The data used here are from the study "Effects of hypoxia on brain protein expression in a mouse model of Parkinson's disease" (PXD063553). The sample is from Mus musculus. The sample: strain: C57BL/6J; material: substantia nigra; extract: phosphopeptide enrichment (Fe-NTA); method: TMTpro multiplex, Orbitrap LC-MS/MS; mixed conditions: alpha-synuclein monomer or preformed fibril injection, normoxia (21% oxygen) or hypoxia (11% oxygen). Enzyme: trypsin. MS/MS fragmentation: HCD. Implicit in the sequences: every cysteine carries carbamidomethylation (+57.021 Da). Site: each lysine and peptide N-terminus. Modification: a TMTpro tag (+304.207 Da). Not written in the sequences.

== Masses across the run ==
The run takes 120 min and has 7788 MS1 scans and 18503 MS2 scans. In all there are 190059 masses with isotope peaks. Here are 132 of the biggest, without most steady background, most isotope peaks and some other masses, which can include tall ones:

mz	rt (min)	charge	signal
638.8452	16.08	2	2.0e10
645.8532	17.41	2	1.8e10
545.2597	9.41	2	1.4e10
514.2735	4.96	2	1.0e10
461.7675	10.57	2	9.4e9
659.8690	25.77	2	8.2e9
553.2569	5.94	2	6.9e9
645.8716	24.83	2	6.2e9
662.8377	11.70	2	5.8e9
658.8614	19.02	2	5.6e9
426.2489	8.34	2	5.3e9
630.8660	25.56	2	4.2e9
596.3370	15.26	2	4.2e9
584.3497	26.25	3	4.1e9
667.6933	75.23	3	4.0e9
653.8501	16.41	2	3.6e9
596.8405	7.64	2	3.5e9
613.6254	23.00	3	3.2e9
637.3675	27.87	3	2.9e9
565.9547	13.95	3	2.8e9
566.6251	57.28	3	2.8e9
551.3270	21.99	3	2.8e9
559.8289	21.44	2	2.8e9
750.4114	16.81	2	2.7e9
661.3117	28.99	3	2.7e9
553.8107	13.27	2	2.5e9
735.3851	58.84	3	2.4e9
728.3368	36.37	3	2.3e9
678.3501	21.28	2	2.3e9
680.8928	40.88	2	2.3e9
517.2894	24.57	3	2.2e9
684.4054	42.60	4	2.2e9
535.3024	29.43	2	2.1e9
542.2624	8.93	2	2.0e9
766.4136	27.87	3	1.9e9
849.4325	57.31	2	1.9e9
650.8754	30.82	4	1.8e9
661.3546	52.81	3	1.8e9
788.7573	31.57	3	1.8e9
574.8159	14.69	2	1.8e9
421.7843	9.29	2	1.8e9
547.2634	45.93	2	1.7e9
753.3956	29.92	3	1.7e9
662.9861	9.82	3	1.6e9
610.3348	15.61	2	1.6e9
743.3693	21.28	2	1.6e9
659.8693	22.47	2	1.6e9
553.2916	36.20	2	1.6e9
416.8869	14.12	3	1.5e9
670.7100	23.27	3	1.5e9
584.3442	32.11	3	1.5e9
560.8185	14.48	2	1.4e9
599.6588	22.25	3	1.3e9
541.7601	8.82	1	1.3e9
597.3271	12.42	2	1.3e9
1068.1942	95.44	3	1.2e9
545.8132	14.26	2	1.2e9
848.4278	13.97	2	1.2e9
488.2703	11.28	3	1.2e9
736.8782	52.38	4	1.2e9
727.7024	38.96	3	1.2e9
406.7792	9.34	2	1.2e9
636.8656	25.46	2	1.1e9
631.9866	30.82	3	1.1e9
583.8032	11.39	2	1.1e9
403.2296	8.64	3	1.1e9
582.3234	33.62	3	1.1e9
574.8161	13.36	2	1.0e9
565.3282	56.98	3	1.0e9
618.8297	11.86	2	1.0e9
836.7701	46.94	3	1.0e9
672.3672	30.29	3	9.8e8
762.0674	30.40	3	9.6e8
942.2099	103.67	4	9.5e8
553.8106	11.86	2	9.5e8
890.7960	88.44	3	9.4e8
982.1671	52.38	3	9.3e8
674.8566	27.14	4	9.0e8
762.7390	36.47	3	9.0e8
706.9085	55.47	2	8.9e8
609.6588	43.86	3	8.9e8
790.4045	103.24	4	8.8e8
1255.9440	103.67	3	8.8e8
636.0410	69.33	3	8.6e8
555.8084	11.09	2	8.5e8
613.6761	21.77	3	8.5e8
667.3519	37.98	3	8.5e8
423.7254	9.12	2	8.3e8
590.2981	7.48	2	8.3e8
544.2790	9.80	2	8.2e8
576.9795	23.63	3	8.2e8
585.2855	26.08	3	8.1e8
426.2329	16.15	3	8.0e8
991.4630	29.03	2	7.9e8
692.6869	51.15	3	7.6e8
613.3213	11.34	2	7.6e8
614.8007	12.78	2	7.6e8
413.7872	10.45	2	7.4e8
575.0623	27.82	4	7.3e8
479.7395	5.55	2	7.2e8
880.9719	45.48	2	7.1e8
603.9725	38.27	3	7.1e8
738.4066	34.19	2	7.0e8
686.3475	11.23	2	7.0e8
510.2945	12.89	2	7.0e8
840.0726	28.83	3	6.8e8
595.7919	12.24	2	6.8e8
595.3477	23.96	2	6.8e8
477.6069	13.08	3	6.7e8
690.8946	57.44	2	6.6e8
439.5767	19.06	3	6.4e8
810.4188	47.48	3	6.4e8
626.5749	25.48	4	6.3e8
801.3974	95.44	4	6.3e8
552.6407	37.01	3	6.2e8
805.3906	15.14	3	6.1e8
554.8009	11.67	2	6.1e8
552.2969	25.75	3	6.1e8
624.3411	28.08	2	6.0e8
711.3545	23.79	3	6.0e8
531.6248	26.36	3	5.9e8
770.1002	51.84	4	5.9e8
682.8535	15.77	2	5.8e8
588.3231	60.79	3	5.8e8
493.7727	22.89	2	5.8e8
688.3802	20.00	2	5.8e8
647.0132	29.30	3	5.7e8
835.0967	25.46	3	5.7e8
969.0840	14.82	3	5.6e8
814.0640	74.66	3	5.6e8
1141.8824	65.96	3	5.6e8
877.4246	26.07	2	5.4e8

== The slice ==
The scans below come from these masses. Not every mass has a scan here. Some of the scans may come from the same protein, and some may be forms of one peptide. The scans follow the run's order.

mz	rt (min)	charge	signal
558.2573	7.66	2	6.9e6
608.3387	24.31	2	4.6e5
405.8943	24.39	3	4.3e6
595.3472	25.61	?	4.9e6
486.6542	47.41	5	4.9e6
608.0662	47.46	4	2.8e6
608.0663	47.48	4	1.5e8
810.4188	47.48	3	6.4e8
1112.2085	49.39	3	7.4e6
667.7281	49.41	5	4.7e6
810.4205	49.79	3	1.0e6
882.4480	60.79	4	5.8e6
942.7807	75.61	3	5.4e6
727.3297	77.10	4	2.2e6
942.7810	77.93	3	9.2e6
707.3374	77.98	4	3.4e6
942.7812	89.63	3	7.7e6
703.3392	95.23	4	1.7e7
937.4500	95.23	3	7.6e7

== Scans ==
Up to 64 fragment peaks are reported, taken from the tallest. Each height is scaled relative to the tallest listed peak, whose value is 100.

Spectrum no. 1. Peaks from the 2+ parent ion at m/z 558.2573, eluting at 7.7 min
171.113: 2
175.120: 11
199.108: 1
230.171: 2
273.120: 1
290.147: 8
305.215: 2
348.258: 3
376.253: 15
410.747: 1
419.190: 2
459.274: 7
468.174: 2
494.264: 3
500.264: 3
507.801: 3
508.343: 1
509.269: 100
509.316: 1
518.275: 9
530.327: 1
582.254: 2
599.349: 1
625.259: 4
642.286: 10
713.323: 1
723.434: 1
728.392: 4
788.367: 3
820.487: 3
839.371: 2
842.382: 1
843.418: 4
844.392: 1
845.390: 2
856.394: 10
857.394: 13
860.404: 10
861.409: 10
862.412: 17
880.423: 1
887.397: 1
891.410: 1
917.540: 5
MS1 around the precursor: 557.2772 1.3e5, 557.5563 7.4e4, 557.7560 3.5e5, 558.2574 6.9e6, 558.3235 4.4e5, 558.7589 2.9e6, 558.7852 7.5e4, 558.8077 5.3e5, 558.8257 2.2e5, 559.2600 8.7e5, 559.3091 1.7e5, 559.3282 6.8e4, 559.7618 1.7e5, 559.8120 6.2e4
Labelled peaks: 175.120 -> y1 +R | 290.147 -> y2 +D | 419.190 -> y3 +E | 376.253 -> b1 +A | 530.327 -> b3 +PG | 273.120 -> y2-NH3 | 642.286 -> y6-H3PO4 | 599.349 -> b4-H3PO4 | 728.392 -> b5-H3PO4 | 843.418 -> b6-H3PO4 | 348.258 -> a1 | 509.269 -> precursor-H3PO4++ | 305.215 -> tag ion
First choice: APGS(ph)EDR
Assignment confidence: very strong, 99%
Source protein: Microtubule-associated protein 1A (Map1a, Q9QYR6)

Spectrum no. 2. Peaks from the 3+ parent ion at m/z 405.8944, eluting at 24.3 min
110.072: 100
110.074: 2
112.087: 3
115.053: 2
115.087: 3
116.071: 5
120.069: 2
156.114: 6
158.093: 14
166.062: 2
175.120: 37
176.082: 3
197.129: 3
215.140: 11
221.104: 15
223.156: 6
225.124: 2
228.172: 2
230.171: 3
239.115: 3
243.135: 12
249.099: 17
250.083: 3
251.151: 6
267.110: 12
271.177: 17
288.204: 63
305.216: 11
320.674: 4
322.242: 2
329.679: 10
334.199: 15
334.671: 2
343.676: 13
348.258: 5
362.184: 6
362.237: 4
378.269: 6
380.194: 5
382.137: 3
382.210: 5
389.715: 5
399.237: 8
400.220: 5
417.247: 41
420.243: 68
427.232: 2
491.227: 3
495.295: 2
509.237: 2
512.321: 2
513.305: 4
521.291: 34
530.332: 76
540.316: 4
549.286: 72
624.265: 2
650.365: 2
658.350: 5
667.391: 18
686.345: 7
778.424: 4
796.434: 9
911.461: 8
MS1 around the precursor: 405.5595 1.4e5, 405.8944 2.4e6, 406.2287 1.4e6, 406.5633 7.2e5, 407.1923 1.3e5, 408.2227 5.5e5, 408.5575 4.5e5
Labelled peaks: 175.120 -> y1 +R | 288.204 -> y2 +L | 417.247 -> y3 +E | 530.332 -> y4 +L | 667.391 -> y5 +H | 334.199 -> y5++ | 796.434 -> y6 +E | 420.243 -> b1 +D | 549.286 -> b2 +E | 686.345 -> b3 +H | 343.676 -> b3++ | 400.220 -> b4++ +L | 158.093 -> y1-NH3 | 271.177 -> y2-NH3 | 399.237 -> y3-H2O | 512.321 -> y4-H2O | 513.305 -> y4-NH3 | 650.365 -> y5-NH3 | 778.424 -> y6-H2O | 389.715 -> y6-H2O++ | 334.671 -> b3-H2O++ | 521.291 -> a2 | 658.350 -> a3 | 215.140 -> int(LE-CO) | 223.156 -> int(HL-CO) | 225.124 -> int(LE-H2O) | 239.115 -> int(EH-CO) | 243.135 -> int(LE) | 249.099 -> int(EH-H2O) | 251.151 -> int(HL) | 267.110 -> int(EH) | 362.184 -> int(EHL-H2O) | 380.194 -> int(EHL) | 509.237 -> int(EHLE) | 110.072 -> immonium H | 112.087 -> immonium R-NH3 | 305.216 -> tag ion
First choice: DEHLELR
Assignment confidence: very strong, 99%
Source protein: Microtubule-associated protein 1A (Map1a, Q9QYR6)

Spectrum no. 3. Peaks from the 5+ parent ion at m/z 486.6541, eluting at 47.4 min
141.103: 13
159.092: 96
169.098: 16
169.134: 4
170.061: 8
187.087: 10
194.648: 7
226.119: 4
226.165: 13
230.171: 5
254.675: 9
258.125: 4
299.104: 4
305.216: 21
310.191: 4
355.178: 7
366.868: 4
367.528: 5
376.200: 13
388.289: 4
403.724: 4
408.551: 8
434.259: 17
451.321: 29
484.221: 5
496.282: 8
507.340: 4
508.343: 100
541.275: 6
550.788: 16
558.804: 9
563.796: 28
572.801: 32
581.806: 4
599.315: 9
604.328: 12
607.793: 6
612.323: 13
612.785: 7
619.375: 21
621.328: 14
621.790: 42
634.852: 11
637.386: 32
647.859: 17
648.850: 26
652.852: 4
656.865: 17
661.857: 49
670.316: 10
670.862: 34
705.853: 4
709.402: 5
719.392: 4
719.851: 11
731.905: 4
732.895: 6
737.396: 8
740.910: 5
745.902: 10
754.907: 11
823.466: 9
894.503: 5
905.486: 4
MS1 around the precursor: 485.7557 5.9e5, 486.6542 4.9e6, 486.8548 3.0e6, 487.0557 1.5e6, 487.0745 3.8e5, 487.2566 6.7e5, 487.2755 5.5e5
Labelled peaks: 451.321 -> y1 +K | 226.165 -> y1++ | 508.343 -> y2 +G | 254.675 -> y2++ | 637.386 -> y3 +E | 823.466 -> y4 +W | 894.503 -> y5 +A | 496.282 -> y6++ +P | 434.259 -> b1 +E | 621.790 -> b8++ | 670.316 -> b9++ +P | 719.851 -> b10++ +V | 619.375 -> y3-H2O | 310.191 -> y3-H2O++ | 403.724 -> y4-NH3++ | 604.328 -> b3-H3PO4 | 572.801 -> b8-H3PO4++ | 612.785 -> b8-H2O++ | 621.328 -> b9-H3PO4++ | 670.862 -> b10-H3PO4++ | 719.392 -> b11-H3PO4++ | 754.907 -> b12-H3PO4++ | 141.103 -> int(PA-CO) | 169.098 -> int(PA) | 258.125 -> int(AW) | 355.178 -> int(PAW) | 484.221 -> int(PAWE) | 541.275 -> int(PTRGE) | 159.092 -> immonium W | 305.216 -> tag ion
First choice: ETS(ph)PTRGEPVPAWEGK
Assignment confidence: strong, 85%
Not ruled out: ET(ph)SPTRGEPVPAWEGK - very weak, 10%
Same sequence; the site is what is uncertain.
Source protein: Microtubule-associated protein 1A (Map1a, Q9QYR6)

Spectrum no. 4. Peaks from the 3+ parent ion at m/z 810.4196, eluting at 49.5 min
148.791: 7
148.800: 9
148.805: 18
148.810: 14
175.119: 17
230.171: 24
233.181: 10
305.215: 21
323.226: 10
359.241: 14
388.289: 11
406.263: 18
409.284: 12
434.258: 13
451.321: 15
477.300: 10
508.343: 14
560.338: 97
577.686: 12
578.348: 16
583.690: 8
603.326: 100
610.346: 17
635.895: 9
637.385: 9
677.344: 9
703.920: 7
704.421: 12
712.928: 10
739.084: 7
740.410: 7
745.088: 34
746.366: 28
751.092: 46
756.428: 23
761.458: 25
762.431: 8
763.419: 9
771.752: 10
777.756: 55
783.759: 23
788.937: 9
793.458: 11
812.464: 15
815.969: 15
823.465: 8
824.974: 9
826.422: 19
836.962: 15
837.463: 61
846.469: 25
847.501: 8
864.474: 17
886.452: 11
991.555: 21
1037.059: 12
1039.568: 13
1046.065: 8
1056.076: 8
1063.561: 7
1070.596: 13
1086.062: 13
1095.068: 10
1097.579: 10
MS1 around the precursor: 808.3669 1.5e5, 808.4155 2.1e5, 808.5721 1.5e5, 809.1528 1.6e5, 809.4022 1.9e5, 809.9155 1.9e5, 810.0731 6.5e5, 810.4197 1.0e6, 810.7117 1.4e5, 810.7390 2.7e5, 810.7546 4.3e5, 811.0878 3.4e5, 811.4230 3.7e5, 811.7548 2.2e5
The same neutral mass as scan 3, in a different charge state, but 2 min later. Recurring here: scan 3's b1, y1, y2, y3 and y4.
Labelled peaks: 451.321 -> y1 +K | 508.343 -> y2 +G | 637.385 -> y3 +E | 823.465 -> y4 +W | 991.555 -> y6 +PA | 864.474 -> y13++ | 434.258 -> b1 +E | 406.263 -> a1 | 777.756 -> precursor-H3PO4+++ | 305.215 -> tag ion
First choice: ETS(ph)PTRGEPVPAWEGK
Assignment confidence: moderate, 80%
Not ruled out: ET(ph)SPTRGEPVPAWEGK - very weak, 5%
Same sequence; the site is what is uncertain.
Source protein: Microtubule-associated protein 1A (Map1a, Q9QYR6)

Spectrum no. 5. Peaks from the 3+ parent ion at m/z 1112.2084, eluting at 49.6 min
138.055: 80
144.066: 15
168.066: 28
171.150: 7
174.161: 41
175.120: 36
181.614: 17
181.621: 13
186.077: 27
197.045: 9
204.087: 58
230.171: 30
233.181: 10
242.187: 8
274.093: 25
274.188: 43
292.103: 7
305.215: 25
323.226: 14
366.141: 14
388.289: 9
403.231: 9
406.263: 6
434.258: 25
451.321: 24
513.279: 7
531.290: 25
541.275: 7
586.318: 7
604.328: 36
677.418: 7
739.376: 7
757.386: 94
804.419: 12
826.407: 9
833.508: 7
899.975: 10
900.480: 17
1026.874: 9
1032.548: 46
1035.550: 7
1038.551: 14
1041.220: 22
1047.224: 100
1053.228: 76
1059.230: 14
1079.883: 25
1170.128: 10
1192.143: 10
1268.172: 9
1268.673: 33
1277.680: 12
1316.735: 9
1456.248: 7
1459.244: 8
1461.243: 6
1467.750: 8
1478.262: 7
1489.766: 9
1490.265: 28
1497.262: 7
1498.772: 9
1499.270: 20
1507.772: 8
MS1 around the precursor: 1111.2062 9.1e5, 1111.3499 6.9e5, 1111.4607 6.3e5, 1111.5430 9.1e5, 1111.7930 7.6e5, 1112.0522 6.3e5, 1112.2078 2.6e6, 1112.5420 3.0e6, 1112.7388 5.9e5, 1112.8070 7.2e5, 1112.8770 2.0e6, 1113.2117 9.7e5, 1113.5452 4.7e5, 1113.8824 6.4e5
Labelled peaks: 175.120 -> y1 +R | 274.188 -> y2 +V | 403.231 -> y3 +E | 531.290 -> y4 +Q | 757.386 -> y6 +PE | 434.258 -> b1 +E | 513.279 -> y4-H2O | 739.376 -> y6-H2O | 826.407 -> y7-H3PO4 | 899.975 -> y13-H3PO4++ | 1268.172 -> y20-H3PO4++ | 604.328 -> b3-H3PO4 | 406.263 -> a1 | 541.275 -> int(PTRGE) | 305.215 -> tag ion | 900.480 -> y13-H3PO4++ isotope
First choice: ETS(ph)PTRGEPVPAWEGKS(ph)PEQEVR
Assignment confidence: strong, 85%
Not ruled out: ET(ph)SPTRGEPVPAWEGKS(ph)PEQEVR - very weak, 5%
Same sequence; the site is what is uncertain.
Source protein: Microtubule-associated protein 1A (Map1a, Q9QYR6)

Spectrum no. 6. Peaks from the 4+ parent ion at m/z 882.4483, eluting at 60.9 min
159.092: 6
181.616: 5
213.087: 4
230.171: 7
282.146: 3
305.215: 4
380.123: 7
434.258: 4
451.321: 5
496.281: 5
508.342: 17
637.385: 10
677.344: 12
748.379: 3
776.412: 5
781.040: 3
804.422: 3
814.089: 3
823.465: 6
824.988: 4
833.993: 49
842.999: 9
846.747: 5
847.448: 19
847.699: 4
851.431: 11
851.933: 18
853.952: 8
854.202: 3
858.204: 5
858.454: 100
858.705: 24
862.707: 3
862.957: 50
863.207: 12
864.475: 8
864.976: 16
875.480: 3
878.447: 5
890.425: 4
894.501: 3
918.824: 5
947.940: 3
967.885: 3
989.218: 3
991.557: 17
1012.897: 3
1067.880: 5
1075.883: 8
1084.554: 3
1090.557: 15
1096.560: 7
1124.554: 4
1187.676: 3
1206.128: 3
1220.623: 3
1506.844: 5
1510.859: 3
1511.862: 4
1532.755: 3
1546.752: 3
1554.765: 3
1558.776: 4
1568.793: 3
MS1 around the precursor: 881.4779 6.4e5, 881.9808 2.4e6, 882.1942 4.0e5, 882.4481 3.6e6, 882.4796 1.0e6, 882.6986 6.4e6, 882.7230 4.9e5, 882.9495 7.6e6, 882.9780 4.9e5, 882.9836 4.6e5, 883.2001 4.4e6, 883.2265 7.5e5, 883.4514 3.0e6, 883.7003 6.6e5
Against scan 3, this peptide measures about 1097.53 Da heavier. Shared peaks include that scan's b1, y1, y2, y3, y4, y5 and y6++.
Labelled peaks: 451.321 -> y1 +K | 508.342 -> y2 +G | 637.385 -> y3 +E | 823.465 -> y4 +W | 894.501 -> y5 +A | 991.557 -> y6 +P | 496.281 -> y6++ | 1187.676 -> y8 +PV | 864.475 -> y13++ | 434.258 -> b1 +E | 677.344 -> b3 +QD | 776.412 -> b4 +V | 875.480 -> b5 +V | 858.454 -> b5-NH3 | 851.431 -> b12-H3PO4++ | 159.092 -> immonium W | 305.215 -> tag ion | 851.933 -> b12-H3PO4++ isotope
First choice: EQDVVQGWRETS(ph)PTRGEPVPAWEGK
Assignment confidence: strong, 90%
Not ruled out: EQDVVQGWRET(ph)SPTRGEPVPAWEGK - very weak, 5%
Same sequence; the site is what is uncertain.
Source protein: Microtubule-associated protein 1A (Map1a, Q9QYR6)

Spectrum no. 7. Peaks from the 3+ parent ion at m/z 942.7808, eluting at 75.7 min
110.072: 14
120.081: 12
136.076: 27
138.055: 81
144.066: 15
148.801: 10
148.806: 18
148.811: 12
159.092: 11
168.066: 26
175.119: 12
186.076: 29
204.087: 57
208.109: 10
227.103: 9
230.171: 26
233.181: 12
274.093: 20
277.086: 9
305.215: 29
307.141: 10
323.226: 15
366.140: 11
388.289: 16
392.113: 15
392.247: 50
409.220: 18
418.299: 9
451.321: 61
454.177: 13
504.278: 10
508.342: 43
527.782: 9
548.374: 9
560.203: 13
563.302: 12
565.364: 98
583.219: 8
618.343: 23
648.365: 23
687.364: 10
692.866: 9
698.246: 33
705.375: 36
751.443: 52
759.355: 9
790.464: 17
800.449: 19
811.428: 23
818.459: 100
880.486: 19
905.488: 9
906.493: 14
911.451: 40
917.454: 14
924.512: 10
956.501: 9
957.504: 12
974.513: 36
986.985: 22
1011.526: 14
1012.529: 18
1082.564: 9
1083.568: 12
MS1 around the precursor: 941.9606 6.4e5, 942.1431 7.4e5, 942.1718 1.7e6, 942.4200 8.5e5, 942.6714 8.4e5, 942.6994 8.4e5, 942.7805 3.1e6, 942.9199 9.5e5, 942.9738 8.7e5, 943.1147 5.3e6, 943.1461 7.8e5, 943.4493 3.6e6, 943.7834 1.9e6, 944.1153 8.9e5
Labelled peaks: 451.321 -> y1 +K | 508.342 -> y2 +G | 565.364 -> y3 +G | 751.443 -> y4 +W | 880.486 -> y5 +E | 1011.526 -> y6 +M | 1082.564 -> y7 +A | 392.247 -> b1 +S | 618.343 -> b3 +PE | 705.375 -> b4 +S | 818.459 -> b5 +L | 905.488 -> b6 +S | 687.364 -> b4-H2O | 800.449 -> b5-H2O | 974.513 -> b7-H3PO4 | 790.464 -> a5 | 227.103 -> int(PE) | 277.086 -> int(M(ox)E) | 392.113 -> int(M(ox)ED) | 560.203 -> int(PAM(ox)ED) | 159.092 -> immonium W | 305.215 -> tag ion
First choice: SPESLSS(ph)PAM(ox)EDLAMEWGGK
Assignment confidence: very strong, 98%
Source protein: Microtubule-associated protein 1A (Map1a, Q9QYR6)

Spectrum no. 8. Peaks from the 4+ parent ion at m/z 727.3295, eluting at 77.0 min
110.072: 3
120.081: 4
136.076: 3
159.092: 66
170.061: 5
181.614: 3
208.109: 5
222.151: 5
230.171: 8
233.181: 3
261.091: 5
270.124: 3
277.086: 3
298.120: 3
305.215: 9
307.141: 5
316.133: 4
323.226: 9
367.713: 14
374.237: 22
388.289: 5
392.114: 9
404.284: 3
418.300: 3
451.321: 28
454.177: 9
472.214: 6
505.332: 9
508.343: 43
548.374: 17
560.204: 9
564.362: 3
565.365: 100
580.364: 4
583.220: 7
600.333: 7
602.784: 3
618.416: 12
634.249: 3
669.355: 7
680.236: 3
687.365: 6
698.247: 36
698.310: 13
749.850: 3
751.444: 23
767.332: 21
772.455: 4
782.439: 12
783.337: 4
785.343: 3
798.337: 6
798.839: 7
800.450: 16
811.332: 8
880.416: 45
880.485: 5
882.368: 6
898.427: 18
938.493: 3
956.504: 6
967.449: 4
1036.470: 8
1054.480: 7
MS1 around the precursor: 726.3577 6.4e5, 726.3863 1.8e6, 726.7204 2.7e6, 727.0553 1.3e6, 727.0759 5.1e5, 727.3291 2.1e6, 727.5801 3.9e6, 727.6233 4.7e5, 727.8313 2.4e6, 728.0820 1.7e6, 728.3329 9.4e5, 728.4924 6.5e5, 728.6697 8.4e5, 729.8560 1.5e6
Labelled peaks: 451.321 -> y1 +K | 508.343 -> y2 +G | 565.365 -> y3 +G | 751.444 -> y4 +W | 880.485 -> y5 +E | 472.214 -> b1 +S(ph) | 698.310 -> b3 +PE | 785.343 -> b4 +S | 898.427 -> b5 +L | 367.713 -> y4-NH3++ | 600.333 -> b3-H3PO4 | 687.365 -> b4-H3PO4 | 767.332 -> b4-H2O | 800.450 -> b5-H3PO4 | 880.416 -> b5-H2O | 967.449 -> b6-H2O | 1054.480 -> b7-H3PO4 | 261.091 -> int(ME) | 277.086 -> int(M(ox)E) | 298.120 -> int(EW-H2O) | 316.133 -> int(EW) | 159.092 -> immonium W | 305.215 -> tag ion
First choice: S(ph)PESLSS(ph)PAMEDLAM(ox)EWGGK
Assignment confidence: weak, 45%
Not ruled out: S(ph)PESLSS(ph)PAM(ox)EDLAMEWGGK - very weak, 35%; S(ph)PESLS(ph)SPAM(ox)EDLAMEWGGK - very weak, 15%
Same sequence; the site is what is uncertain.
Source protein: Microtubule-associated protein 1A (Map1a, Q9QYR6)

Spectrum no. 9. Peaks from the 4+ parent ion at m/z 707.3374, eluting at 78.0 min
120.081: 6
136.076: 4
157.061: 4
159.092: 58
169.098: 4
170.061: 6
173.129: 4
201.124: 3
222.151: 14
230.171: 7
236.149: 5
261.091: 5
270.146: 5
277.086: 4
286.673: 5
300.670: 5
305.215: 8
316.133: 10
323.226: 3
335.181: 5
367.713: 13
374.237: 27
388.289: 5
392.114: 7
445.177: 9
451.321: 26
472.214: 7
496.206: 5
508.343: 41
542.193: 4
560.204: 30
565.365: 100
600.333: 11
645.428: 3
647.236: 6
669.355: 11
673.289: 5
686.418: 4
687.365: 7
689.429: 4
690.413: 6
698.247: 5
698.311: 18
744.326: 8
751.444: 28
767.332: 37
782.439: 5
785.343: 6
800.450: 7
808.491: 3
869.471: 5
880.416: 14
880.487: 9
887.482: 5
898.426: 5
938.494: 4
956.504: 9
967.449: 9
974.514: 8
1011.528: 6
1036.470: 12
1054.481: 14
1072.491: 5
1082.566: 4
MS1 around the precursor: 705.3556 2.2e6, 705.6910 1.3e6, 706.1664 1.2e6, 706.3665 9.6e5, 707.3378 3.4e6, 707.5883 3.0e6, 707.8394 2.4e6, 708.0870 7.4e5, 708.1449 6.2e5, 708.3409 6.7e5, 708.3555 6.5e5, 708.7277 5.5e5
The same neutral mass as scan 7, in a different charge state, but 2 min later. A modification may sit on another residue here, which would move the fragments between the two sites. Recurring here: that scan's y1, y2, y3, y4, y5, y6 and y7.
Labelled peaks: 451.321 -> y1 +K | 508.343 -> y2 +G | 565.365 -> y3 +G | 751.444 -> y4 +W | 880.487 -> y5 +E | 1011.528 -> y6 +M | 1082.566 -> y7 +A | 472.214 -> b1 +S(ph) | 698.311 -> b3 +PE | 785.343 -> b4 +S | 898.426 -> b5 +L | 1072.491 -> b7 +SS | 367.713 -> y4-NH3++ | 600.333 -> b3-H3PO4 | 687.365 -> b4-H3PO4 | 767.332 -> b4-H2O | 800.450 -> b5-H3PO4 | 880.416 -> b5-H2O | 887.482 -> b6-H3PO4 | 967.449 -> b6-H2O | 974.514 -> b7-H3PO4 | 1054.481 -> b7-H2O | 169.098 -> int(PA) | 173.129 -> int(SL-CO) | 201.124 -> int(SL) | 261.091 -> int(ME) | 277.086 -> int(M(ox)E) | 316.133 -> int(PAM(ox)) | 392.114 -> int(M(ox)ED) | 445.177 -> int(PAM(ox)E) | 560.204 -> int(PAM(ox)ED) | 673.289 -> int(PAM(ox)EDL) | 159.092 -> immonium W | 305.215 -> tag ion
First choice: S(ph)PESLSSPAM(ox)EDLAMEWGGK
Assignment confidence: very strong, 98%
Source protein: Microtubule-associated protein 1A (Map1a, Q9QYR6)

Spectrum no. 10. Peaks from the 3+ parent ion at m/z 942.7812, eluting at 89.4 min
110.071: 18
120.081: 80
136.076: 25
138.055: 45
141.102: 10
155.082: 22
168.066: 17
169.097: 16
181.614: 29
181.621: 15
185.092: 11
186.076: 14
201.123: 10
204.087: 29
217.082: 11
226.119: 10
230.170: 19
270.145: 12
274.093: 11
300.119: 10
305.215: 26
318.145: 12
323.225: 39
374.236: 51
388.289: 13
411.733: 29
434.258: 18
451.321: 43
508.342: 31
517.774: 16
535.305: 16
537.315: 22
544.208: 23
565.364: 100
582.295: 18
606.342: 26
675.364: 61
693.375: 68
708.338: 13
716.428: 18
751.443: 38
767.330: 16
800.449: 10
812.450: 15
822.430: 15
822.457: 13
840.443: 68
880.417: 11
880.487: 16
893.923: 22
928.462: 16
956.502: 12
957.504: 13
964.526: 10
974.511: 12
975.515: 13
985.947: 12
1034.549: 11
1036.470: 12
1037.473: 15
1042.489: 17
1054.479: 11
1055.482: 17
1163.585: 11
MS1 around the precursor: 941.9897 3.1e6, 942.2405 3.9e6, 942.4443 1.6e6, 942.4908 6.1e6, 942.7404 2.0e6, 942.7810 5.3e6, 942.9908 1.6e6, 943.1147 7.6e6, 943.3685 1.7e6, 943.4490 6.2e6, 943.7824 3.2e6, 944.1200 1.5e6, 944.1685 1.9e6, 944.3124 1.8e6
The same precursor as scan 7, but 14 min later. A modification may sit on another residue here, which would move the fragments between the two sites. Shared peaks include scan 7's y1, y2, y3, y4 and y5.
Labelled peaks: 451.321 -> y1 +K | 508.342 -> y2 +G | 565.364 -> y3 +G | 751.443 -> y4 +W | 880.487 -> y5 +E | 767.330 -> b4-H2O | 800.449 -> b5-H3PO4 | 880.417 -> b5-H2O | 974.511 -> b7-H3PO4 | 1054.479 -> b7-H2O | 305.215 -> tag ion | 975.515 -> b7-H3PO4 isotope
First choice: S(ph)PESLSSPAMEDLAM(ox)EWGGK
Assignment confidence: weak, 60%
Not ruled out: S(ph)PESLSSPAM(ox)EDLAMEWGGK - very weak, 30%
Same sequence; the site is what is uncertain.
Source protein: Microtubule-associated protein 1A (Map1a, Q9QYR6)

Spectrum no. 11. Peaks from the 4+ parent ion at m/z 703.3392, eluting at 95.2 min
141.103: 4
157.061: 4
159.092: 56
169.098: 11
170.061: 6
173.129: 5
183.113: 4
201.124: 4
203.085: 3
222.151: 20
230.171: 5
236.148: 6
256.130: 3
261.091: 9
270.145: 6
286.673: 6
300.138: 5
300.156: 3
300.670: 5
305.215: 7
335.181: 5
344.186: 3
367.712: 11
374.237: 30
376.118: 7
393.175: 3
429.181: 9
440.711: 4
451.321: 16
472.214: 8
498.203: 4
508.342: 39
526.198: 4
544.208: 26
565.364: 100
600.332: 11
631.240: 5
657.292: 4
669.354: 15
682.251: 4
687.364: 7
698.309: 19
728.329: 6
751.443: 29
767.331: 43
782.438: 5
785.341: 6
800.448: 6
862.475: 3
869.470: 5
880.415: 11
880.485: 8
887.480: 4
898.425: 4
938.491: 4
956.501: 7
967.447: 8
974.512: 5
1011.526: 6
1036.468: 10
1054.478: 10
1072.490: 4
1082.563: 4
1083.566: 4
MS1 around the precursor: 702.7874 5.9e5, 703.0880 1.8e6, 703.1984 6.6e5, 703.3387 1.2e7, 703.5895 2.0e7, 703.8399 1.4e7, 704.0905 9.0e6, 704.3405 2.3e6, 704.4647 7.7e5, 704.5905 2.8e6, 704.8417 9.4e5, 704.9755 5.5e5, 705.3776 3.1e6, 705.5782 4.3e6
Relative to scan 9, the neutral mass is about 15.99 Da lighter. Shared peaks include scan 9's b7, y1, y2, y3, y4, y5, y6 and y7.
Labelled peaks: 451.321 -> y1 +K | 508.342 -> y2 +G | 565.364 -> y3 +G | 751.443 -> y4 +W | 880.485 -> y5 +E | 1011.526 -> y6 +M | 1082.563 -> y7 +A | 472.214 -> b1 +S(ph) | 698.309 -> b3 +PE | 785.341 -> b4 +S | 898.425 -> b5 +L | 1072.490 -> b7 +SS | 367.712 -> y4-NH3++ | 862.475 -> y5-H2O | 600.332 -> b3-H3PO4 | 687.364 -> b4-H3PO4 | 767.331 -> b4-H2O | 800.448 -> b5-H3PO4 | 880.415 -> b5-H2O | 887.480 -> b6-H3PO4 | 967.447 -> b6-H2O | 974.512 -> b7-H3PO4 | 1054.478 -> b7-H2O | 141.103 -> int(PA-CO) | 169.098 -> int(PA) | 173.129 -> int(SL-CO) | 183.113 -> int(SL-H2O) | 201.124 -> int(SL) | 203.085 -> int(AM) | 256.130 -> int(SPA) | 261.091 -> int(ME) | 300.138 -> int(PAM) | 300.156 -> int(DLA) | 376.118 -> int(MED) | 429.181 -> int(PAME) | 544.208 -> int(PAMED) | 657.292 -> int(PAMEDL) | 159.092 -> immonium W | 305.215 -> tag ion | 1083.566 -> y7 isotope
First choice: S(ph)PESLSSPAMEDLAMEWGGK
Assignment confidence: very strong, 99%
Source protein: Microtubule-associated protein 1A (Map1a, Q9QYR6)

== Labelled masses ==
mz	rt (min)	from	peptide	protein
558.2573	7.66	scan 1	APGS(ph)EDR	Map1a
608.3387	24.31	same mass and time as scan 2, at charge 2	DEHLELR	Map1a
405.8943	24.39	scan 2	DEHLELR	Map1a
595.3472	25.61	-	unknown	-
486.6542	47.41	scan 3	ETS(ph)PTRGEPVPAWEGK (site uncertain)	Map1a
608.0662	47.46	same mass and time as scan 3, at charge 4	ETS(ph)PTRGEPVPAWEGK (site uncertain)	Map1a
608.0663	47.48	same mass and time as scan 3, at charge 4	ETS(ph)PTRGEPVPAWEGK (site uncertain)	Map1a
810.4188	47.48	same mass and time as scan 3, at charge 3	ETS(ph)PTRGEPVPAWEGK (site uncertain)	Map1a
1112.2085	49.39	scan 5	ETS(ph)PTRGEPVPAWEGKS(ph)PEQEVR (site uncertain)	Map1a
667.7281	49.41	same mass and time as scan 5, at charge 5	ETS(ph)PTRGEPVPAWEGKS(ph)PEQEVR (site uncertain)	Map1a
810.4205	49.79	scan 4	ETS(ph)PTRGEPVPAWEGK (site uncertain)	Map1a
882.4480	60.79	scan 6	EQDVVQGWRETS(ph)PTRGEPVPAWEGK (site uncertain)	Map1a
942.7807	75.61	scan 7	SPESLSS(ph)PAM(ox)EDLAMEWGGK	Map1a
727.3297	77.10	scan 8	S(ph)PESLSS(ph)PAMEDLAM(ox)EWGGK (site uncertain)	Map1a
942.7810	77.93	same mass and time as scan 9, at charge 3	S(ph)PESLSSPAM(ox)EDLAMEWGGK	Map1a
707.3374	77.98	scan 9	S(ph)PESLSSPAM(ox)EDLAMEWGGK	Map1a
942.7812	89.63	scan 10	S(ph)PESLSSPAMEDLAM(ox)EWGGK (site uncertain)	Map1a
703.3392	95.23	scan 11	S(ph)PESLSSPAMEDLAMEWGGK	Map1a
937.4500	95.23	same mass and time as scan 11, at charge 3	S(ph)PESLSSPAMEDLAMEWGGK	Map1a

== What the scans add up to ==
- Scans 1, 2, 3, 4, 5, 6, 7, 8, 9, 10 and 11: 6 peptides of Microtubule-associated protein 1A (Map1a, Q9QYR6). These scans cover residues 1310-1336, 1463-1469 and 1623-1654 of its 2776 residues.